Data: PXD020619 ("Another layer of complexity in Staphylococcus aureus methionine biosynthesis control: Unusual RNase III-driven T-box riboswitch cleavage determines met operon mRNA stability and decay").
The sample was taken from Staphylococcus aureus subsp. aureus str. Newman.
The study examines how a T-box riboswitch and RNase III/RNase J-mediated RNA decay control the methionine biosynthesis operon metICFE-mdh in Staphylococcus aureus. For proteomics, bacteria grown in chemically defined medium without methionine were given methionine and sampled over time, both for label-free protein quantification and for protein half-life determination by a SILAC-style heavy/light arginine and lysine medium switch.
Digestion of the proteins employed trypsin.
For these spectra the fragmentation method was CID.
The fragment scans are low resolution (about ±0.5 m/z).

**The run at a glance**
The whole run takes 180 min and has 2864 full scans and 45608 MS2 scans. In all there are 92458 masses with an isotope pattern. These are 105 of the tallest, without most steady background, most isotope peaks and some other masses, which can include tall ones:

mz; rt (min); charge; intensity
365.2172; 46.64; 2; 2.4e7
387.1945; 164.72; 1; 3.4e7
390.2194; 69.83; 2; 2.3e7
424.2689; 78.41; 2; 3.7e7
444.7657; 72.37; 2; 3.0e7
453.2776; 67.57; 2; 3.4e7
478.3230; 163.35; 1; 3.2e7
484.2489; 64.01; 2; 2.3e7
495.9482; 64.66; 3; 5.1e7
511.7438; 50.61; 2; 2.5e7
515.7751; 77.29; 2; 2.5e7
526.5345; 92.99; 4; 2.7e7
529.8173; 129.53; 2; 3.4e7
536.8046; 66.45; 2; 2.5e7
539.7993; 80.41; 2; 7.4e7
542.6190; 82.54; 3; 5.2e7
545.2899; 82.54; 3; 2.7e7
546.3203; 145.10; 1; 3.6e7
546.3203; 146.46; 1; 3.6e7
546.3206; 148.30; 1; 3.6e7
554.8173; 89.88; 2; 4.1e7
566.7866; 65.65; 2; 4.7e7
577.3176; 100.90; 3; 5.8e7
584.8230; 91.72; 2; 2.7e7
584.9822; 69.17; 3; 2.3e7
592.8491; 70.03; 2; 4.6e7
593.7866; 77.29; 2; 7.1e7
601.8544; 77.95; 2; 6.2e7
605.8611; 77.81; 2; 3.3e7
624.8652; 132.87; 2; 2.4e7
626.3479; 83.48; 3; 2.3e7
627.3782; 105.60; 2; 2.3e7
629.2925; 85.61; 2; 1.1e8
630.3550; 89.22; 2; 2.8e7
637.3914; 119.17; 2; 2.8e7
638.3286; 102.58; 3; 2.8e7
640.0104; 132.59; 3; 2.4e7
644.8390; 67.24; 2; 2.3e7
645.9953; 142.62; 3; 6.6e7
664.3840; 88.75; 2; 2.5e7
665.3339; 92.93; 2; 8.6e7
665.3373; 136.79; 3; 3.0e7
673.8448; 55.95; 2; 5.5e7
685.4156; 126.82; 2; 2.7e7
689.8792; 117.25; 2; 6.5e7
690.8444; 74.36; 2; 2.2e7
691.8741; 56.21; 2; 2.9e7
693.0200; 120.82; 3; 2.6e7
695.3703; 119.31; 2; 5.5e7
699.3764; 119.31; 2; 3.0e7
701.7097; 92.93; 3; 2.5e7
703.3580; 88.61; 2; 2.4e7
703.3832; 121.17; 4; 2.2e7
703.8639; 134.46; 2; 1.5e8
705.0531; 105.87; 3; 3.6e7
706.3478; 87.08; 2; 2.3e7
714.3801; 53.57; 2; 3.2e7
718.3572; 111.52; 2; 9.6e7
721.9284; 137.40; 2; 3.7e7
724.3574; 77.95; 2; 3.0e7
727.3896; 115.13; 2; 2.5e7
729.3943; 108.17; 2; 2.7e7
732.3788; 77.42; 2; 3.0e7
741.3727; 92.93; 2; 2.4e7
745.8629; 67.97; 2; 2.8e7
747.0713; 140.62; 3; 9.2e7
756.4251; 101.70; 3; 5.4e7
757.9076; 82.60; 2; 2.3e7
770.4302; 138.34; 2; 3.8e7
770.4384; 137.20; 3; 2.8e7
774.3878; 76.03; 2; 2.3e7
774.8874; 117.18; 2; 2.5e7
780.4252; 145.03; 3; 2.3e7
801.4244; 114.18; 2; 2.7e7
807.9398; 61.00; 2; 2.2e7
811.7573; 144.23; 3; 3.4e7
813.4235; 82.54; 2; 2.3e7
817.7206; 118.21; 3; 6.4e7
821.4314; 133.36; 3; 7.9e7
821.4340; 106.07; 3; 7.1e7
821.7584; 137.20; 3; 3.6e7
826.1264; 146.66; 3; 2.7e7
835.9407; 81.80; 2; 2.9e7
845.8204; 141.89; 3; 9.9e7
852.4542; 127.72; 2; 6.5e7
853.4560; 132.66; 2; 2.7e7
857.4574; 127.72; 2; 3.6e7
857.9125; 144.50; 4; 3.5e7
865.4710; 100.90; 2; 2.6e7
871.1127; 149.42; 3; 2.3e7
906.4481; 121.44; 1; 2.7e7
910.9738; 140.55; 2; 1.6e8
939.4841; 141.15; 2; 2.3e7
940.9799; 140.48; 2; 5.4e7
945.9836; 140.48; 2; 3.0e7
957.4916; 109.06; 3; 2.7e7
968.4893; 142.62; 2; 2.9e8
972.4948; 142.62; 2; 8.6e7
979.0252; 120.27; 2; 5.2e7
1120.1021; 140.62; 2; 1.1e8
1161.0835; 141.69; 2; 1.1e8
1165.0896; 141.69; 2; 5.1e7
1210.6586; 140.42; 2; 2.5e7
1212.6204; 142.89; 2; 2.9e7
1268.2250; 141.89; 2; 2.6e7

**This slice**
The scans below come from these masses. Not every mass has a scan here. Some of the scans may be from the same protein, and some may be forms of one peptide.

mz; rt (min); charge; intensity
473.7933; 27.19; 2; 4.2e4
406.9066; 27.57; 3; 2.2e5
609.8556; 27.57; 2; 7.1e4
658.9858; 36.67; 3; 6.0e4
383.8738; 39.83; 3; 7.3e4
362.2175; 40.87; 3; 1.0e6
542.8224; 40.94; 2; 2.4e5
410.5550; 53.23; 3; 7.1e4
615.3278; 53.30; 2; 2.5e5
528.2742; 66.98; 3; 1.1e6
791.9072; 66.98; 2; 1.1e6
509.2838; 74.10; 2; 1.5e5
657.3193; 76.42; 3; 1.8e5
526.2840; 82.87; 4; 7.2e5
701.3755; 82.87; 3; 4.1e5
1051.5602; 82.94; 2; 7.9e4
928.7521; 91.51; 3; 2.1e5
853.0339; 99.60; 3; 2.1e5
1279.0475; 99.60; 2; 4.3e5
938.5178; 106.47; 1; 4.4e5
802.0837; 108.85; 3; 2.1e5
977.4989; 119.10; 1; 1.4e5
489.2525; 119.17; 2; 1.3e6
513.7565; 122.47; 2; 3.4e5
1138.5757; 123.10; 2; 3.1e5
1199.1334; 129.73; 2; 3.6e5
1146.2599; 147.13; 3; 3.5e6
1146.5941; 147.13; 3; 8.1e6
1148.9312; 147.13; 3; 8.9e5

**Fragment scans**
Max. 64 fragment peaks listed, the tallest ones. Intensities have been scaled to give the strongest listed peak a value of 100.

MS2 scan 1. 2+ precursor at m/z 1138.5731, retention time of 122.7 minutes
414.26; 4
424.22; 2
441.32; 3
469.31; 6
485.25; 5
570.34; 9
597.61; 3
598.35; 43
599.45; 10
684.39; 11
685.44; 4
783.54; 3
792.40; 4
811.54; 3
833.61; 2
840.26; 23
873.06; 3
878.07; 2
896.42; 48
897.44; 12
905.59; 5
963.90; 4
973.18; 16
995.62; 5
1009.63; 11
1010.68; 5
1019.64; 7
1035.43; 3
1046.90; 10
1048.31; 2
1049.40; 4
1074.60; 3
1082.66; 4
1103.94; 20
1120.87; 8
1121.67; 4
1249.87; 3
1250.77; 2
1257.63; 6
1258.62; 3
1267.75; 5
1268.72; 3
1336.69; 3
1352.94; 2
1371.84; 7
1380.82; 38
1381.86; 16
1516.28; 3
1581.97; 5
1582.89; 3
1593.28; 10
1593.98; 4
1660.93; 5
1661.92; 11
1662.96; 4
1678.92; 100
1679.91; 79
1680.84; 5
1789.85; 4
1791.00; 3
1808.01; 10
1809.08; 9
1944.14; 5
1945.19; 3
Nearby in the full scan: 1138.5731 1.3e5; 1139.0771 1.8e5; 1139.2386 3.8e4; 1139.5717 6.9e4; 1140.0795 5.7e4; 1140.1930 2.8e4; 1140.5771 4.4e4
Putative peptide: IAFHEPPINTFLPDSTYWK
Posterior probability: 0.99
Source protein: Uncharacterized hydrolase SAV2581 (SAV2581, Q99R57)
Annotated peaks: a4 441.32 | b4 469.31 | b5 598.35 | b5 iso1 599.45 | y5 684.39 | y5 iso1 685.44 | b7 792.40 | y14^2 840.26 | y7 896.42 | y7 iso1 897.44 | b8 905.59 | y16^2 973.18 | y8 1009.63 | y8 iso1 1010.68 | b9 1019.64 | y17^2 1046.90 | b11-H2O 1249.87 | y10 1257.63 | y10 iso1 1258.62 | b11 1267.75 | b11 iso1 1268.72 | y11 1371.84 | b12 1380.82 | b12 iso1 1381.86 | y13 1581.97 | y13 iso1 1582.89 | y14-H2O 1660.93 | b15-H2O or y14-NH3 1661.92 | y14 1678.92 | y15 1808.01 | y15 iso1 1809.08 | b17 1944.14 | b17 iso1 1945.19

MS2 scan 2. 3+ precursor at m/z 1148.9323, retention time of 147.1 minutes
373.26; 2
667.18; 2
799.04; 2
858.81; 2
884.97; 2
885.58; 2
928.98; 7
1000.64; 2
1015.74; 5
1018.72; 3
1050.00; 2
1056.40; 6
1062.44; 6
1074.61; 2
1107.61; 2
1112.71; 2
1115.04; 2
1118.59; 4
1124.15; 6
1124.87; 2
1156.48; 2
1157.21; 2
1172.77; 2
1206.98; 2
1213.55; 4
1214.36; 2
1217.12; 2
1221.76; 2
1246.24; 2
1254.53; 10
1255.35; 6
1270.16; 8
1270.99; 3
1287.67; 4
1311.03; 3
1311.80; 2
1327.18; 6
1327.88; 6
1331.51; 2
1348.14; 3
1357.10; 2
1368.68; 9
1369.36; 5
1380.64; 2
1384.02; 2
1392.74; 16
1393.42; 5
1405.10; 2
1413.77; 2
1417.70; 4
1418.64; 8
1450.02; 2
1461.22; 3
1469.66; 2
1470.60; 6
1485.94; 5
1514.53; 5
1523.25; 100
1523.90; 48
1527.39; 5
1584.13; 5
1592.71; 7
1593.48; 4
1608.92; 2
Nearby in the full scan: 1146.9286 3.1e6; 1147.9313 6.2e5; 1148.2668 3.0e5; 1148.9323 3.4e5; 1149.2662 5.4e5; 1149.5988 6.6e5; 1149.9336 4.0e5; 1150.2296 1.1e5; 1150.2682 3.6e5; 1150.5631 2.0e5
Putative peptide: ETGIPIVDIPGGHLGYIQK[Label:13C(6)15N(2)]PEGFADVLLNMWG
Posterior probability: 0.75
Source protein: Uncharacterized hydrolase SAV2581 (SAV2581, Q99R57), if the peptide is right
Annotated peaks: y23^2 1254.53 | y25^2 1368.68 | y26^2 1417.70 | y28^2 1523.25

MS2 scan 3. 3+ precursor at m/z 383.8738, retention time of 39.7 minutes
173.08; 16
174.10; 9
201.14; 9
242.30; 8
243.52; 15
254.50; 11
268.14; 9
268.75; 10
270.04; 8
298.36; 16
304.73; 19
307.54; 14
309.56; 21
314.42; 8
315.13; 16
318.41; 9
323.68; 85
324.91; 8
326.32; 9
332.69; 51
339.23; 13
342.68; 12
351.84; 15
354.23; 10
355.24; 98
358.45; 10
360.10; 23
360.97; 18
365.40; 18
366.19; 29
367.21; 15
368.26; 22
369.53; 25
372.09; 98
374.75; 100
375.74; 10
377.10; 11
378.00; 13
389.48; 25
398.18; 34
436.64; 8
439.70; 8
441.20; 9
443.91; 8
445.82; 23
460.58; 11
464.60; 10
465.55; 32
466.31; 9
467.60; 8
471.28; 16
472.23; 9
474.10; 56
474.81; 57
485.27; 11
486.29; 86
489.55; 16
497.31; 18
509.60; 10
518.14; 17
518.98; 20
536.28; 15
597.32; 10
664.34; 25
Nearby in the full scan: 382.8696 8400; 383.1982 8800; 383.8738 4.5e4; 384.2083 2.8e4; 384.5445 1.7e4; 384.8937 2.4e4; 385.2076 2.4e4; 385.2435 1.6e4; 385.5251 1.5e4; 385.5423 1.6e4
Putative peptide: IHTPSQMGIR[Label:13C(6)15N(4)]
Posterior probability: 0.98
Source protein: Cell division protein FtsA (ftsA, P63764)
Annotated peaks: b5^2 268.75 | y2 298.36 | b6^2 332.69 | y3 355.24 | b7^2 398.18 | y4 486.29 | y9^2 518.98 | b5 536.28 | b6 664.34

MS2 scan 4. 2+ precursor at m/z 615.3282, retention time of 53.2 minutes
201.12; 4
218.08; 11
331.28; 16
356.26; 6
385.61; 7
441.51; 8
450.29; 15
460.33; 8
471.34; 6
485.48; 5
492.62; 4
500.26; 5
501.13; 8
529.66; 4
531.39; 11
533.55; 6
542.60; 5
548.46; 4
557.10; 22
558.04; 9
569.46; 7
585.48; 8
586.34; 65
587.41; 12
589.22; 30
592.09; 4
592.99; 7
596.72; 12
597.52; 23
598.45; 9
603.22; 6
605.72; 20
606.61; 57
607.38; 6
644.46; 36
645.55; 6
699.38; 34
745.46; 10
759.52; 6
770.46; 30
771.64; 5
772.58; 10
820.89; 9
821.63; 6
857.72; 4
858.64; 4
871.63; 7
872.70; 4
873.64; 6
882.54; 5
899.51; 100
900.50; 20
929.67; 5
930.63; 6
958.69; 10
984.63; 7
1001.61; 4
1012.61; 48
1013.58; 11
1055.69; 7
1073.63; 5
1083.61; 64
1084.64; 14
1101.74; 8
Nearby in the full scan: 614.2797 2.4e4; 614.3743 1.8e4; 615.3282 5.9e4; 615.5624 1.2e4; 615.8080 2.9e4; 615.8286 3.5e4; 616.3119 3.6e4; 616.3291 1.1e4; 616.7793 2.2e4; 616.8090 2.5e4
Putative peptide: RDAQDIAELAK
Posterior probability: 0.99
Source protein: Uncharacterized hydrolase SAV2581 (SAV2581, Q99R57)
Annotated peaks: y2-NH3 201.12 | y2 218.08 | y3 331.28 | b8^2 450.29 | y4 460.33 | b4 471.34 | y5 531.39 | b5 586.34 | b5 iso1 587.41 | prec-H2O^2 606.61 | y6 644.46 | y6 iso1 645.55 | b6 699.38 | y7 759.52 | b7 770.46 | b7 iso1 771.64 | b8-NH3 882.54 | b8 899.51 | b8 iso1 900.50 | y9 958.69 | a9 984.63 | b9 1012.61 | b9 iso1 1013.58 | y10 1073.63 | b10 1083.61 | b10 iso1 1084.64

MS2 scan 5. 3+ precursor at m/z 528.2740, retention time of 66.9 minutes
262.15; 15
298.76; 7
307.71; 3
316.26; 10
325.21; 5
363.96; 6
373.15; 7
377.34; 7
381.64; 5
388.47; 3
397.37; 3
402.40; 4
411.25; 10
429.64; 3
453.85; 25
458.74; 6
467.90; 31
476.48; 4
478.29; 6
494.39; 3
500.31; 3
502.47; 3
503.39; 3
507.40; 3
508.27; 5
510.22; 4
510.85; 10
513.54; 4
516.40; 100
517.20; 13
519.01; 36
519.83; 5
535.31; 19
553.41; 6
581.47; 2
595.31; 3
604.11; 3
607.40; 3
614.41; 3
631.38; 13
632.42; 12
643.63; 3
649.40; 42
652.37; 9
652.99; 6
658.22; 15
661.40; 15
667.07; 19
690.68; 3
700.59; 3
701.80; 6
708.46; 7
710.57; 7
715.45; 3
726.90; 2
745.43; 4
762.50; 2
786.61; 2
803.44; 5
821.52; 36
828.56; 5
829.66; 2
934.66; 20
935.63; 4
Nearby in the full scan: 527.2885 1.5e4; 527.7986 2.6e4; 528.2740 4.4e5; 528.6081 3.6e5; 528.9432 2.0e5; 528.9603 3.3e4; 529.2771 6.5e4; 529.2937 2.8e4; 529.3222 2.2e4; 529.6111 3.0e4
Putative peptide: YSDKITLLNGTDSR
Posterior probability: 0.99
Source protein: Uncharacterized hydrolase SAV2581 (SAV2581, Q99R57)
Annotated peaks: y2 262.15 | y3 377.34 | b7^2 411.25 | b8^2 467.90 | y4 478.29 | b4 494.39 | y5 535.31 | b10^2 553.41 | b5 607.40 | y6-H2O 631.38 | y6 649.40 | b12-H2O^2 652.37 | b12^2 661.40 | y12^2 667.07 | b6 708.46 | y13^2 710.57 | y7 762.50 | b7 821.52 | b8 934.66 | b8 iso1 935.63

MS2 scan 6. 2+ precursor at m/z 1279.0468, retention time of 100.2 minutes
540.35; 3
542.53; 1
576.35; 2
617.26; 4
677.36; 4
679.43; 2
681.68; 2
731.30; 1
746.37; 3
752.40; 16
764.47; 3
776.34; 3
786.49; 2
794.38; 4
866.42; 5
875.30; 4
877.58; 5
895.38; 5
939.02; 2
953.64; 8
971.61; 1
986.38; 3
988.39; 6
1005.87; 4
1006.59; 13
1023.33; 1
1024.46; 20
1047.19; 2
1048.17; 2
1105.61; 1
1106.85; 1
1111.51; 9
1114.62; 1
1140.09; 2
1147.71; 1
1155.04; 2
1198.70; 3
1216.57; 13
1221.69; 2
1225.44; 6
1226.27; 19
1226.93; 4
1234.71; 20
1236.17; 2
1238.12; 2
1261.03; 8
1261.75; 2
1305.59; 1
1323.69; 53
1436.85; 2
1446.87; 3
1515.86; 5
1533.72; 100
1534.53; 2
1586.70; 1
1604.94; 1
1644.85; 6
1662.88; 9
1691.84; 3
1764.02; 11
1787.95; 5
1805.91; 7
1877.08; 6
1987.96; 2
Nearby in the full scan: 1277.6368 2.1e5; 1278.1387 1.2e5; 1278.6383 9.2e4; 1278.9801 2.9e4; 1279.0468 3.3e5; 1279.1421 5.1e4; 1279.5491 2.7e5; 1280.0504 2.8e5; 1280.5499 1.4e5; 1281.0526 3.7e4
Putative peptide: DYGESELTEPLPDSASNPDSDYR
Posterior probability: 0.99
Source protein: Uncharacterized hydrolase SAV2581 (SAV2581, Q99R57)
Annotated peaks: y4 540.35 | y6 752.40 | b7-H2O 776.34 | b7 794.38 | y7 866.42 | b8 895.38 | y17^2 939.02 | y8 953.64 | b9-H2O or y9-H2O 1006.59 | y9 or b9 1024.46 | y10 1111.51 | b11-H2O 1216.57 | b11 1234.71 | y12-H2O 1305.59 | y12 1323.69 | b13 1446.87 | y14 1533.72 | y14 iso1 1534.53 | b15-H2O 1586.70 | y15-H2O 1644.85 | y15 1662.88 | b16 1691.84 | y16 1764.02 | b17-H2O 1787.95 | b17 1805.91 | y18-H2O 1987.96

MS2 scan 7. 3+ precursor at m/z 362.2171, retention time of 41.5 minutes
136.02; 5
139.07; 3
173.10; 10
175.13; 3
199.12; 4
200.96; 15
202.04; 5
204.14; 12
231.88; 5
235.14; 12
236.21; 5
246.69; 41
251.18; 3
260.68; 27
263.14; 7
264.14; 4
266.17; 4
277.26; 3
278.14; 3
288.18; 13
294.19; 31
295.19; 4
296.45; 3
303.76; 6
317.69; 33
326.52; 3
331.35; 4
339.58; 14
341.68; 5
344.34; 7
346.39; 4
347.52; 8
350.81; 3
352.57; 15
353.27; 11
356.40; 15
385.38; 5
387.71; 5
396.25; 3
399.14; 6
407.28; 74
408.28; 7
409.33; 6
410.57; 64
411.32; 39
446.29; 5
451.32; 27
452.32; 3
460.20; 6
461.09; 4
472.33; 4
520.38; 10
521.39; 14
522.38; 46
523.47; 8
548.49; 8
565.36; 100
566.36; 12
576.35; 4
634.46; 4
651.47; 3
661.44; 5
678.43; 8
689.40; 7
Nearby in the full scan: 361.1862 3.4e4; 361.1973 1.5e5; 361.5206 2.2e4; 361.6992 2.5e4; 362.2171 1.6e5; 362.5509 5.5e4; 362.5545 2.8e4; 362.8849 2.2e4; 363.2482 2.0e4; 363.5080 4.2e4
Putative peptide: RHLLNYLR
Posterior probability: 0.99
Source protein: Small ribosomal subunit protein uS15 (rpsO, A6QGH2)
Annotated peaks: imm. Y 136.02 | y1 175.13 | b3^2 204.14 | b4^2 260.68 | a2 266.17 | y2 288.18 | b2 294.19 | b5^2 317.69 | y5^2 339.58 | prec-H2O^3 356.40 | y6^2 396.25 | b3 407.28 | b3 iso1 408.28 | y3 451.32 | y3 iso1 452.32 | b4 520.38 | y4 565.36 | y4 iso1 566.36 | b5 634.46 | y5 678.43

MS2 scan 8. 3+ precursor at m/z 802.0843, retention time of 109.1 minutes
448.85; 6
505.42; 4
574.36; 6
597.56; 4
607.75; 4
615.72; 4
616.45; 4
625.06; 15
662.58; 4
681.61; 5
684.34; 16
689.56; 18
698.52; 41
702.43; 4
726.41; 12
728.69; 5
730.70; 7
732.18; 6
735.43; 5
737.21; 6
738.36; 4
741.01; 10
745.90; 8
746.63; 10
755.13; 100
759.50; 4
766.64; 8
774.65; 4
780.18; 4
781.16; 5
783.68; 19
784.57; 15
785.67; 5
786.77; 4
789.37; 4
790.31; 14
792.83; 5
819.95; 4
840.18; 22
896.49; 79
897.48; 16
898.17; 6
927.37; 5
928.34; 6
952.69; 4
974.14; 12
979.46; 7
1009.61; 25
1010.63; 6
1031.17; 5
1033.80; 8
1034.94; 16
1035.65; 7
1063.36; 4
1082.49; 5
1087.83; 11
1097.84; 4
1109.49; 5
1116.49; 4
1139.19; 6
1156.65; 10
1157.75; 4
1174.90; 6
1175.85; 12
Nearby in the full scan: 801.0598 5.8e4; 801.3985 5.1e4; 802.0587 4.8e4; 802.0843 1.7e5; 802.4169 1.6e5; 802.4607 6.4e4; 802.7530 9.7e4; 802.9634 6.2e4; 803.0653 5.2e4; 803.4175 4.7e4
Compared with scan 1, this peptide measures about 128.10 Da heavier. Shared peaks include scan 1's y5, y7, y8 and y14^2. Moved by the same mass: that scan's b5 to 726.41 (b6 here), b8 to 1033.80 (b9 here).
Putative peptide: KIAFHEPPINTFLPDSTYWK
Posterior probability: 0.90
Source protein: Uncharacterized hydrolase SAV2581 (SAV2581, Q99R57)
Annotated peaks: b11^2 625.06 | y5 684.34 | b12-H2O^2 689.56 | b12^2 698.52 | b6 726.41 | b13-H2O^2 745.90 | b13^2 755.13 | y14^2 840.18 | y7 896.49 | y7 iso1 897.48 | y8 1009.61 | y8 iso1 1010.63 | b9 1033.80 | y9 1156.65 | y9 iso1 1157.75

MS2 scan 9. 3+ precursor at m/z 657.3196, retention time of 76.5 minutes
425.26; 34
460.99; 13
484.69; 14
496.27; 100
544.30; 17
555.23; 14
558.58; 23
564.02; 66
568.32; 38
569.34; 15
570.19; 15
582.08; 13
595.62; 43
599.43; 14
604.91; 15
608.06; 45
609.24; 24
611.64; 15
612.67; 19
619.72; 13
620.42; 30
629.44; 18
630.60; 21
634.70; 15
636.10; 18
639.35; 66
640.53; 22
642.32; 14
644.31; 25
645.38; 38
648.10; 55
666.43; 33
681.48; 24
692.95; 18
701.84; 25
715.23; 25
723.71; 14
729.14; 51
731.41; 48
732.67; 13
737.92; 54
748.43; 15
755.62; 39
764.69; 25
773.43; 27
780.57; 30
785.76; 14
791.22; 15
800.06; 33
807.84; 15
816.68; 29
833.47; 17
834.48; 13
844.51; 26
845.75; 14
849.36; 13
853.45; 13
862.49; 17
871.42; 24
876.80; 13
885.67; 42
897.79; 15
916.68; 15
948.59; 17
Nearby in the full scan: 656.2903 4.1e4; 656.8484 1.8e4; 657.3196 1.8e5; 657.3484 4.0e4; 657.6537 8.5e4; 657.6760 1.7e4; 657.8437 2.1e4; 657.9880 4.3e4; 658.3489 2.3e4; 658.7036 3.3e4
Putative peptide: KDQPVYLC[Carbamidomethyl]DANGIASYR
Posterior probability: 0.99
Source protein: Uncharacterized protein (NWMN_1438, A0A0H3K8R8)
Annotated peaks: y3 425.26 | y4 496.27 | y10^2 564.02 | b5 568.32 | b5 iso1 569.34 | b10^2 595.62 | y11^2 620.42 | y6 666.43 | b12^2 681.48 | y12^2 701.84 | b6 731.41 | b13^2 737.92 | b14^2 773.43 | y7 780.57 | y14^2 800.06 | b7 844.51

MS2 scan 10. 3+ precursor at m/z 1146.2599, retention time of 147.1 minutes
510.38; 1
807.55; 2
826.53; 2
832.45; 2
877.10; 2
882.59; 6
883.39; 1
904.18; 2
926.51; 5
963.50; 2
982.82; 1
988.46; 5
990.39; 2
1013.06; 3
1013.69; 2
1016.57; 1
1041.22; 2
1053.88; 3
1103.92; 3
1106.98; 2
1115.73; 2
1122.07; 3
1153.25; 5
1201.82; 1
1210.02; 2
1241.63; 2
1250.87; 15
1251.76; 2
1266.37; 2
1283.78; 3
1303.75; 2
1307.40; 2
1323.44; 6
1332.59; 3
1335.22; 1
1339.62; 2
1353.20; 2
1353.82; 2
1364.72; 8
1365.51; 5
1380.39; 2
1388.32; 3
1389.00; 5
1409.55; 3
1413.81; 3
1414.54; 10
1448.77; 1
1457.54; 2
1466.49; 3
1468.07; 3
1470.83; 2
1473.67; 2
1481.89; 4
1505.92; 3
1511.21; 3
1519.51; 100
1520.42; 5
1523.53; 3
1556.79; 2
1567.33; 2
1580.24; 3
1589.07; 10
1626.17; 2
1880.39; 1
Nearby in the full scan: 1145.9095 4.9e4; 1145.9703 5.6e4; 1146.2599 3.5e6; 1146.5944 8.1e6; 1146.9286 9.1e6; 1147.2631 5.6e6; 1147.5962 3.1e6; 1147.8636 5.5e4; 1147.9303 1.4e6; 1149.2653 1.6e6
Putative peptide: ETGIPIVDIPGGHLGYIQKPEGFADVLLNMWG
Posterior probability: 0.60
Source protein: Uncharacterized hydrolase SAV2581 (SAV2581, Q99R57), if the peptide is right
Annotated peaks: y28^3 1013.06 | b27^2 1409.55 | y26^2 1413.81

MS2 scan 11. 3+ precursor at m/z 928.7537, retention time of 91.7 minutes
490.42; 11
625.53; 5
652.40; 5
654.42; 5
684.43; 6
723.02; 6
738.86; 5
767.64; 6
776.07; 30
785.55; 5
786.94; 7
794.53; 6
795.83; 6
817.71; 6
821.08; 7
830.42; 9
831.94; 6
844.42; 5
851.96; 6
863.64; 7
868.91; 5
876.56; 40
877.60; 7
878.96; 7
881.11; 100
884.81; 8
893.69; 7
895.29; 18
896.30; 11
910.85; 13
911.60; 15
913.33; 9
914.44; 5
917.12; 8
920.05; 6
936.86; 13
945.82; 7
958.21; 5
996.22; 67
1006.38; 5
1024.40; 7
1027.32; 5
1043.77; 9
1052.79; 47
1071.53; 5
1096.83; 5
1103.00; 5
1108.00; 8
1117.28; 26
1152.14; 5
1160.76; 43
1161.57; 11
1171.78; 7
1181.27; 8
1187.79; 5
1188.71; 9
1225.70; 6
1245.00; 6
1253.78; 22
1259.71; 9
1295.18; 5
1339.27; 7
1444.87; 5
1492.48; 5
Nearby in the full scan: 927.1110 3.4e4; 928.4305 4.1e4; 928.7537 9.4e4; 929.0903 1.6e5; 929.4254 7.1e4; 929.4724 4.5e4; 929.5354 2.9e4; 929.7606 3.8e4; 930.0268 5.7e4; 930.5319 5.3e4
Putative peptide: DYGESELTEPLPDSASNPDSDYRVK
Posterior probability: 0.90
Source protein: Uncharacterized hydrolase SAV2581 (SAV2581, Q99R57)
Annotated peaks: y8^2 490.42 | y14^2 776.07 | y16^2 881.11 | b8 895.29 | b8 iso1 896.30 | y17-H2O^2 or y17-NH3^2 936.86 | y18^2 996.22 | b9-H2O 1006.38 | b9 1024.40 | y19-H2O^2 or b20-H2O^2 1043.77 | y19^2 1052.79 | y20-H2O^2 1108.00 | y20^2 1117.28 | y21^2 1160.76 | y23^2 1253.78

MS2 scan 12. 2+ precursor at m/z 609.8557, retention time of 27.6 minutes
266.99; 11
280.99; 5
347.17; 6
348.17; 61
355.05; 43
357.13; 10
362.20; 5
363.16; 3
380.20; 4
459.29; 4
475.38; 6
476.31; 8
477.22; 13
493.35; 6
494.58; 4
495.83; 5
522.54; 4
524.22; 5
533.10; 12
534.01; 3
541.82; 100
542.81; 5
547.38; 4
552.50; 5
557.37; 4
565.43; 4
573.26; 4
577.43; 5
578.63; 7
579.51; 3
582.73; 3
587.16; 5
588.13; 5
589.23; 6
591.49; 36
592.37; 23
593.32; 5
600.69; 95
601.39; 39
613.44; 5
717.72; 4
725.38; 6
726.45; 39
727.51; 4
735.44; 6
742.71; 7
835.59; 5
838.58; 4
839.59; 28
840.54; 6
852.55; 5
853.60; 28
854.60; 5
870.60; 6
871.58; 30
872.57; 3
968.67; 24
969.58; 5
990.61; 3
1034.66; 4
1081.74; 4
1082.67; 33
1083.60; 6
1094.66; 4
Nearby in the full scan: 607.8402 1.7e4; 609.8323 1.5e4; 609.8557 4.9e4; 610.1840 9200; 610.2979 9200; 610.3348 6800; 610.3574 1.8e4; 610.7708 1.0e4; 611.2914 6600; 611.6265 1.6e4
Putative peptide: K[Label:13C(6)15N(2)]NEIIK[Label:13C(6)15N(2)]EYR[Label:13C(6)15N(4)]
Posterior probability: 0.99
Source protein: Small ribosomal subunit protein uS15 (rpsO, A6QGH2)
Annotated peaks: y2 348.17 | b3-H2O 362.20 | b3 380.20 | y3-H2O 459.29 | b4-H2O 475.38 | b4-NH3 476.31 | y3 477.22 | b4 493.35 | y8-H2O^2 533.10 | y8^2 541.82 | prec-H2O^2 600.69 | y4 613.44 | y5 726.45 | y5 iso1 727.51 | b6 742.71 | y6 839.59 | y6 iso1 840.54 | b7-H2O 853.60 | b7 871.58 | b7 iso1 872.57 | y7 968.67 | y7 iso1 969.58 | b8 1034.66 | y8 1082.67 | y8 iso1 1083.60

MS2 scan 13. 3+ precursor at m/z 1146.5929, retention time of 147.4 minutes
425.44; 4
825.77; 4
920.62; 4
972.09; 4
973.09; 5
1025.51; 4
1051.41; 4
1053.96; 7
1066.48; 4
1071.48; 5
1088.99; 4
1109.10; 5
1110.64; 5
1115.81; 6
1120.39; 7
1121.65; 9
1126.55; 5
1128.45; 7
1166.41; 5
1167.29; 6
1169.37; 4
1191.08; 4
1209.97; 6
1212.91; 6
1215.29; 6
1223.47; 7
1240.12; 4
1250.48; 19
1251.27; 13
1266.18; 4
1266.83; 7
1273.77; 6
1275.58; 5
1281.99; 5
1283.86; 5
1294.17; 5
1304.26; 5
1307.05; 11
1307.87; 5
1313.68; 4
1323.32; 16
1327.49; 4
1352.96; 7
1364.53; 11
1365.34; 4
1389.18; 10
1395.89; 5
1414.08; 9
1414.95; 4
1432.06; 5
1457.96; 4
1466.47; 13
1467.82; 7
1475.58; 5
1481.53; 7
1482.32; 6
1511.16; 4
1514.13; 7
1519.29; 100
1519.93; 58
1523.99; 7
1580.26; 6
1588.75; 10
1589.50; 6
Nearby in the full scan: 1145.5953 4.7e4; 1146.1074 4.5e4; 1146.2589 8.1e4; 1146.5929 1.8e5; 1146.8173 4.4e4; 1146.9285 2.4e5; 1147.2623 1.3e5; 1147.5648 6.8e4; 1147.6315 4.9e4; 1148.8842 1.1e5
Putative peptide: ETGIPIVDIPGGHLGYIQKPEGFADVLLN[Deamidated]MWG
Posterior probability: 0.25
Other possibilities: ETGIPIVDIPGGHLGYIQ[Deamidated]KPEGFADVLLNMWG (prob. 0.20)
The site of the modification is ambiguous.
Source protein: Uncharacterized hydrolase SAV2581 (SAV2581, Q99R57), if the peptide is right
Annotated peaks under the best match: a12 or b31^3 1121.65 | y10 1166.41 | y11 1223.47 | y23^2 1250.48 | y24^2 1307.05 | y25^2 1364.53 | y26^2 1414.08 | y28^2 1519.29 | b30^2 1588.75

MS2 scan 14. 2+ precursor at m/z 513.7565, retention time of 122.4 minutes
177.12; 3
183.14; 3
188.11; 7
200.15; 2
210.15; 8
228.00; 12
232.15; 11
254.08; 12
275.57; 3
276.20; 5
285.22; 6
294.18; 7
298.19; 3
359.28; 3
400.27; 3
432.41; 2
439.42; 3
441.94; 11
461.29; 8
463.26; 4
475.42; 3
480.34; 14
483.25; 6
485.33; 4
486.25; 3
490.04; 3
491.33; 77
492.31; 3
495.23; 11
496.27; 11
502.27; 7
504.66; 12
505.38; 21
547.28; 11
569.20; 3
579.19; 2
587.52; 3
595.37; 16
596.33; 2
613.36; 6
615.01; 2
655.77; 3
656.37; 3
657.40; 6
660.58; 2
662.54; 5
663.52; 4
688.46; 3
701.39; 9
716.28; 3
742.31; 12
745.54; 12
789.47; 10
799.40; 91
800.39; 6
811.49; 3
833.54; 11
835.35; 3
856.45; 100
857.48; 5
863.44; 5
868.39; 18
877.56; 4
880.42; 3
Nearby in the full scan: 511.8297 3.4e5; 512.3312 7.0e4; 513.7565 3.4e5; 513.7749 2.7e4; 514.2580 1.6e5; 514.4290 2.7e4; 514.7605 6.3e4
Putative peptide: [Carbamidomethyl]-LGGFDWFK
Posterior probability: 0.80
Source protein: Cell division protein FtsA (ftsA, P63764), if the peptide is right
Annotated peaks: a2 200.15 | b2-H2O 210.15 | y2-H2O 276.20 | b3 285.22 | y2 294.18 | y4^2 298.19 | y3-NH3 463.26 | y3 480.34 | prec-H2O^2 504.66 | b5 547.28 | y4 595.37 | y4 iso1 596.33 | y5 742.31 | y6 799.40 | y6 iso1 800.39 | y7 856.45 | y7 iso1 857.48 | b7 880.42

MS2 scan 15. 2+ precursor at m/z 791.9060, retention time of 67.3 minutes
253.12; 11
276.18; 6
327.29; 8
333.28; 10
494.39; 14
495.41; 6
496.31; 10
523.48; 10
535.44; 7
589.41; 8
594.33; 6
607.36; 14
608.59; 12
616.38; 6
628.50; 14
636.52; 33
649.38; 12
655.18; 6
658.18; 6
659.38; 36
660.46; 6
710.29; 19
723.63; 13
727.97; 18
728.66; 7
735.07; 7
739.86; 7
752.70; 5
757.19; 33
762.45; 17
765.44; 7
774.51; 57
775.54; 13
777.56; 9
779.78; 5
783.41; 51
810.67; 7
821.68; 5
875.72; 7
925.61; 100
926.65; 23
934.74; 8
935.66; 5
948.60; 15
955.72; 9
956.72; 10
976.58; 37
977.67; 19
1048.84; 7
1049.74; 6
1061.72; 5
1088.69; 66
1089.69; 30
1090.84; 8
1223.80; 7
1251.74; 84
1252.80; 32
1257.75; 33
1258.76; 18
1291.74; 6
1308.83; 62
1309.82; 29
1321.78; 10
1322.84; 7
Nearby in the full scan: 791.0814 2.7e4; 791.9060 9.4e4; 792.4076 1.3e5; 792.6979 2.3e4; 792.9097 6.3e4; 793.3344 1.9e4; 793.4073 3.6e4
The same neutral mass as scan 5, in a different charge state and at about the same time. The peaks in common include scan 5's b4, b5, b7, y5, y6 and y7.
Putative peptide: YSDKITLLNGTDSR
Posterior probability: 0.99
Source protein: Uncharacterized hydrolase SAV2581 (SAV2581, Q99R57)
Annotated peaks: b4 494.39 | b4 iso1 495.41 | y5 535.44 | b5-H2O 589.41 | b5 607.36 | y6 649.38 | y7 762.45 | b7 821.68 | y9 976.58 | y9 iso1 977.67 | y10 1089.69 | y10 iso1 1090.84 | b12 1321.78 | b12 iso1 1322.84

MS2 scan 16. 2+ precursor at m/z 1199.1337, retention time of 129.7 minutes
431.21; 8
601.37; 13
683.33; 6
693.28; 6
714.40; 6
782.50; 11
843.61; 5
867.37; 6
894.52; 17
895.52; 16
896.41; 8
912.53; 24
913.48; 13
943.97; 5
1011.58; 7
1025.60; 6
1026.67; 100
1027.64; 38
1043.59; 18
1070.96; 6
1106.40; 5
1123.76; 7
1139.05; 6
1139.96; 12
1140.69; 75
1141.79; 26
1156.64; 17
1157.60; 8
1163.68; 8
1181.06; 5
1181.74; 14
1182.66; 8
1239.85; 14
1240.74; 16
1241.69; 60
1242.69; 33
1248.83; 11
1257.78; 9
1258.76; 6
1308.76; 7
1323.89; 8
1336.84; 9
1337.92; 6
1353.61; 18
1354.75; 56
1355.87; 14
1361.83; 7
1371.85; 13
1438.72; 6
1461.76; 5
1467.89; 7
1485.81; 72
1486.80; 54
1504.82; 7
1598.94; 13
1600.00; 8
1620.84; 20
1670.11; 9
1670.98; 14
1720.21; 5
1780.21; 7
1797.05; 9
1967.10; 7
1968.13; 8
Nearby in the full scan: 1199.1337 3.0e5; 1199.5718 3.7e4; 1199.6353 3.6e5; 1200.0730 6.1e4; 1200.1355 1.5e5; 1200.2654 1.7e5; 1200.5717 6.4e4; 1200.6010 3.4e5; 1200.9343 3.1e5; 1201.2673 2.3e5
Putative peptide: unassigned

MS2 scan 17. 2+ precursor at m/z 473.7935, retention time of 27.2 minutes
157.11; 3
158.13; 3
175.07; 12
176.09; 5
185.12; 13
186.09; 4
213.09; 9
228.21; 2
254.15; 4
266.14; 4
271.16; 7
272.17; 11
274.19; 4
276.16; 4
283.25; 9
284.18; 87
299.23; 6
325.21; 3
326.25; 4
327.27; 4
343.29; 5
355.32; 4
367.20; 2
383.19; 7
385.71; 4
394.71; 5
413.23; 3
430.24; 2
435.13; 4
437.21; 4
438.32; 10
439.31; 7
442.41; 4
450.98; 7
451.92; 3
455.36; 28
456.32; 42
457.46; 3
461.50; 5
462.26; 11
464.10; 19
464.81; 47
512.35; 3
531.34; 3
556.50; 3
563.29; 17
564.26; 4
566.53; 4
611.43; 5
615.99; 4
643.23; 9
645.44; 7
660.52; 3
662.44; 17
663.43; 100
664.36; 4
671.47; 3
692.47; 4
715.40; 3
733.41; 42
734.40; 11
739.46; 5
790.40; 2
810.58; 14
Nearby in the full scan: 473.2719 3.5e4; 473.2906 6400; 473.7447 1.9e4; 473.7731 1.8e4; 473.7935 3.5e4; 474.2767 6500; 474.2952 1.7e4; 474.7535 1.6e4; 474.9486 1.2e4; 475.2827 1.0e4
Putative peptide: K[Label:13C(6)15N(2)]AQVIDVR[Label:13C(6)15N(4)]
Posterior probability: 0.99
Source protein: Uncharacterized protein (NWMN_1438, A0A0H3K8R8)
Annotated peaks: y1 185.12 | y2 284.18 | prec-H2O^2 464.81 | y4 512.35 | b5-NH3 531.34 | y5 611.43 | b6-H2O 645.44 | b6 663.43 | b6 iso1 664.36 | y6 739.46 | y7 810.58

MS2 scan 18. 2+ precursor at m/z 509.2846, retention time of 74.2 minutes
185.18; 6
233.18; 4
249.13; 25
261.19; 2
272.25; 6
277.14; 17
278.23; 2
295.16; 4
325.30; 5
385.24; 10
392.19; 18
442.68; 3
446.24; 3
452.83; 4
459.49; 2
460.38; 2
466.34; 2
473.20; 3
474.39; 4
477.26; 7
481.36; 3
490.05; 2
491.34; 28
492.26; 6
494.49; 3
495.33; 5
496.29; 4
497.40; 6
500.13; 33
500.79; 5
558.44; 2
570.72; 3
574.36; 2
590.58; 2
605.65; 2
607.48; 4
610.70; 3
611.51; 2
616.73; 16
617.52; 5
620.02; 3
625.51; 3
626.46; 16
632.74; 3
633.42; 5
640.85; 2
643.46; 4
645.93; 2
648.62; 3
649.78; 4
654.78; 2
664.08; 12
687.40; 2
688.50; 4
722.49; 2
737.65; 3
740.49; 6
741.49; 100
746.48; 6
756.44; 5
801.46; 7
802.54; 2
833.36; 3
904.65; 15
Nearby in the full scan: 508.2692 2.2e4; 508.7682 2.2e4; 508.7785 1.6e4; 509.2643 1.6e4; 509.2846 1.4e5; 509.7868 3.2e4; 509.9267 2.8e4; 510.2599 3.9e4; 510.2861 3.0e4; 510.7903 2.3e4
Putative peptide: IYDLQLSR[Label:13C(6)15N(4)]
Posterior probability: 0.99
Source protein: TelA-like protein SAV1406 (SAV1406, P60107)
Annotated peaks: y1 185.18 | a2 249.13 | y2 272.25 | b2 277.14 | y3 385.24 | b3 392.19 | y4-H2O 495.33 | prec-H2O^2 500.13 | y5 626.46 | b5 633.42 | y6 741.49 | b6 746.48 | y7 904.65

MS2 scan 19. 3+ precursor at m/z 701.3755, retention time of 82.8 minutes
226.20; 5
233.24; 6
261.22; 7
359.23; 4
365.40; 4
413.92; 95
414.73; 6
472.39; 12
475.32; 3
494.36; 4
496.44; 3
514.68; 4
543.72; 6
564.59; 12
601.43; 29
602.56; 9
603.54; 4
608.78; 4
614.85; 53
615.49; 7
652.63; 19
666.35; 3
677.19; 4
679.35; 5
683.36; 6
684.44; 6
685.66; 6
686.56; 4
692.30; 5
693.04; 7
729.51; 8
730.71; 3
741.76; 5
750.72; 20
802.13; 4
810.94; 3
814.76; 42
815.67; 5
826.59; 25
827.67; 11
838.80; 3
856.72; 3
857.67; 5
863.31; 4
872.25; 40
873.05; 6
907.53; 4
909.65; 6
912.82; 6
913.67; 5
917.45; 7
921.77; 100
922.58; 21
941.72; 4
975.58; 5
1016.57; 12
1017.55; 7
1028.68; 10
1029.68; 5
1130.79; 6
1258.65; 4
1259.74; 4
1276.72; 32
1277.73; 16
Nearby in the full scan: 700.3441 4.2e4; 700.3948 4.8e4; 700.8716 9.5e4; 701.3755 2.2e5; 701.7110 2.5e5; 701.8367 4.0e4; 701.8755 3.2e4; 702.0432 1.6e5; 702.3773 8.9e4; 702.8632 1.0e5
Putative peptide: FIVDKENEVSDPKELIAR
Posterior probability: 0.99
Source protein: Cell division protein FtsA (ftsA, P63764)
Annotated peaks: a2 233.24 | b2 261.22 | y3 359.23 | y6^2 365.40 | y7^2 413.92 | y4 472.39 | b4 475.32 | y10^2 564.59 | y5 601.43 | y5 iso1 602.56 | y16^3 614.85 | y17^3 652.63 | y6 729.51 | y6 iso1 730.71 | y13^2 750.72 | y14^2 814.76 | y7 826.59 | y7 iso1 827.67 | y15^2 872.25 | y16^2 921.77 | y8 941.72 | b8 975.58 | y9 1028.68 | y9 iso1 1029.68 | b11-H2O 1258.65 | b11 1276.72 | b11 iso1 1277.73

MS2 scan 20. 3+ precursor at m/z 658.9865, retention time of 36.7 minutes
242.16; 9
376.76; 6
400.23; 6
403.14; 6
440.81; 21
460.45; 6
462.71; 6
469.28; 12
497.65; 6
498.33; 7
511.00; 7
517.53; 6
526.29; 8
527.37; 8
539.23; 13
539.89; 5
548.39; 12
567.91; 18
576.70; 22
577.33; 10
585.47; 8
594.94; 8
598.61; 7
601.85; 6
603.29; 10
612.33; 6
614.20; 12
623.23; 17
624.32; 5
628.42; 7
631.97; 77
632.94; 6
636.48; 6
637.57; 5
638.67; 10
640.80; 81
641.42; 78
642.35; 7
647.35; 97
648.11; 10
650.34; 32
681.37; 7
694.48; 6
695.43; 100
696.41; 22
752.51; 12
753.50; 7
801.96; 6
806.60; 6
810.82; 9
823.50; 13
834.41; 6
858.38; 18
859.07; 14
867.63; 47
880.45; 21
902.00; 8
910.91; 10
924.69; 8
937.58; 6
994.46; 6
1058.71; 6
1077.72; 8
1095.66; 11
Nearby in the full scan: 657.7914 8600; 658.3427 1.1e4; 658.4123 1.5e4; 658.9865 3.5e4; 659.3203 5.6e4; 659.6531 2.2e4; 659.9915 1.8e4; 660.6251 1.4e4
Putative peptide: GGGR[Label:13C(6)15N(4)]PDMAQGGGTQPENISK[Label:13C(6)15N(2)]
Posterior probability: 0.99
Source protein: Alanine--tRNA ligase (alaS, A6QHF9)
Annotated peaks: y2 242.16 | b8^2 376.76 | b9^2 440.81 | y4 or b10^2 469.28 | b12^2 526.29 | y11^2 548.39 | b13-H2O^2 567.91 | b13^2 576.70 | y12^2 612.33 | b14-H2O^2 631.97 | b14^2 640.80 | y13^2 647.35 | b7 681.37 | y6 695.43 | y6 iso1 696.41 | b8 752.51 | b8 iso1 753.50 | b17-H2O^2 801.96 | y7 823.50 | b18-H2O^2 858.38 | b18^2 867.63 | b9 880.45 | b19-H2O^2 902.00 | b19^2 910.91 | b10 937.58 | b11 994.46 | y11 1095.66

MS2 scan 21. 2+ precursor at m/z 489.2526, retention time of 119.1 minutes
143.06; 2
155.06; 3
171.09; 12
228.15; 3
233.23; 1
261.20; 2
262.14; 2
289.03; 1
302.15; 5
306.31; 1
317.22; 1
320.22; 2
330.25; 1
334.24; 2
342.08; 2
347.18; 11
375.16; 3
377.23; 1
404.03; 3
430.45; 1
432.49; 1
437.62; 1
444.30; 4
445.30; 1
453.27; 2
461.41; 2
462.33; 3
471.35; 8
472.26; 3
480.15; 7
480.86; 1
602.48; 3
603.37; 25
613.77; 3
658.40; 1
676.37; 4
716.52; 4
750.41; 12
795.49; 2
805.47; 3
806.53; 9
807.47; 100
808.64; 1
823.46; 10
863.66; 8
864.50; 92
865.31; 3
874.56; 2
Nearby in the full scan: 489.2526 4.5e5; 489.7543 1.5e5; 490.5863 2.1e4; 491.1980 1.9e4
Putative peptide: LGGFDWFK[Label:13C(6)15N(2)]
Posterior probability: 0.99
Source protein: Cell division protein FtsA (ftsA, P63764)
Annotated peaks: y1 155.06 | b2 171.09 | b3 228.15 | a4 347.18 | b4 375.16 | a5 462.33 | y3-NH3 471.35 | y4 603.37 | b6 676.37 | y5 750.41 | b7-H2O 805.47 | y6 807.47 | y6 iso1 808.64 | b7 823.46 | y7 864.50 | y7 iso1 865.31

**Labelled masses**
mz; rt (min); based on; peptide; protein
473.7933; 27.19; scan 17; K[Label:13C(6)15N(2)]AQVIDVR[Label:13C(6)15N(4)]; Uncharacterized protein (A0A0H3K8R8)
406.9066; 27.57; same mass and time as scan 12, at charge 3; K[Label:13C(6)15N(2)]NEIIK[Label:13C(6)15N(2)]EYR[Label:13C(6)15N(4)]; rpsO
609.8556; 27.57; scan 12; K[Label:13C(6)15N(2)]NEIIK[Label:13C(6)15N(2)]EYR[Label:13C(6)15N(4)]; rpsO
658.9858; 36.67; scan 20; GGGR[Label:13C(6)15N(4)]PDMAQGGGTQPENISK[Label:13C(6)15N(2)]; alaS
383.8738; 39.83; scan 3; IHTPSQMGIR[Label:13C(6)15N(4)]; ftsA
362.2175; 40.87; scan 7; RHLLNYLR; rpsO
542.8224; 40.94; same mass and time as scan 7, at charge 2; RHLLNYLR; rpsO
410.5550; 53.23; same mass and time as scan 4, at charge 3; RDAQDIAELAK; SAV2581
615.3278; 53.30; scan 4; RDAQDIAELAK; SAV2581
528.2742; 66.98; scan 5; YSDKITLLNGTDSR; SAV2581
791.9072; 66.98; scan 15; YSDKITLLNGTDSR; SAV2581
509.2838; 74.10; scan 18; IYDLQLSR[Label:13C(6)15N(4)]; SAV1406
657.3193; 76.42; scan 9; KDQPVYLC[Carbamidomethyl]DANGIASYR; Uncharacterized protein (A0A0H3K8R8)
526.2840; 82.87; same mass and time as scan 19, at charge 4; FIVDKENEVSDPKELIAR; ftsA
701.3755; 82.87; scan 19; FIVDKENEVSDPKELIAR; ftsA
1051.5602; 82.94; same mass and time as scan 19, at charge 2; FIVDKENEVSDPKELIAR; ftsA
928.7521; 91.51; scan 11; DYGESELTEPLPDSASNPDSDYRVK; SAV2581
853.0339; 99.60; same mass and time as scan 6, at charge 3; DYGESELTEPLPDSASNPDSDYR; SAV2581
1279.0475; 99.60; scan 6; DYGESELTEPLPDSASNPDSDYR; SAV2581
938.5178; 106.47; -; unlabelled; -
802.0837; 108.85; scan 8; KIAFHEPPINTFLPDSTYWK; SAV2581
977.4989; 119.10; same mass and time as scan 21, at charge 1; LGGFDWFK[Label:13C(6)15N(2)]; ftsA
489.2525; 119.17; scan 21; LGGFDWFK[Label:13C(6)15N(2)]; ftsA
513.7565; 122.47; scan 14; [Carbamidomethyl]-LGGFDWFK (uncertain); ftsA, if the peptide is right
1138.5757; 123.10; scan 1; IAFHEPPINTFLPDSTYWK; SAV2581
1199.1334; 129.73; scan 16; unlabelled; -
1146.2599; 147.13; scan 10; ETGIPIVDIPGGHLGYIQKPEGFADVLLNMWG (uncertain); SAV2581, if the peptide is right
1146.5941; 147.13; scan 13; ETGIPIVDIPGGHLGYIQKPEGFADVLLN[Deamidated]MWG (only a guess); SAV2581, if the peptide is right
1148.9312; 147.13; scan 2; ETGIPIVDIPGGHLGYIQK[Label:13C(6)15N(2)]PEGFADVLLNMWG (uncertain); SAV2581, if the peptide is right

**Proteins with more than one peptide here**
- Scans 1, 4, 5, 6, 8, 11 and 15: 6 peptides of Uncharacterized hydrolase SAV2581 (SAV2581, Q99R57). These scans cover residues 55-90, 122-141 and 218-231 of its 276 residues. Scans 2, 10 and 13 may belong here too.
- Scans 3, 19 and 21: 3 peptides of Cell division protein FtsA (ftsA, P63764). These scans cover residues 131-148, 346-355 and 405-412 of its 470 residues. Scan 14 may belong here too.
- Scans 7 and 12: 2 peptides of Small ribosomal subunit protein uS15 (rpsO, A6QGH2). These scans cover residues 8-16 and 64-71 of its 89 residues.
- Scans 9 and 17: 2 peptides of Uncharacterized protein (NWMN_1438, A0A0H3K8R8). These scans cover residues 44-51 and 81-97 of its 128 residues.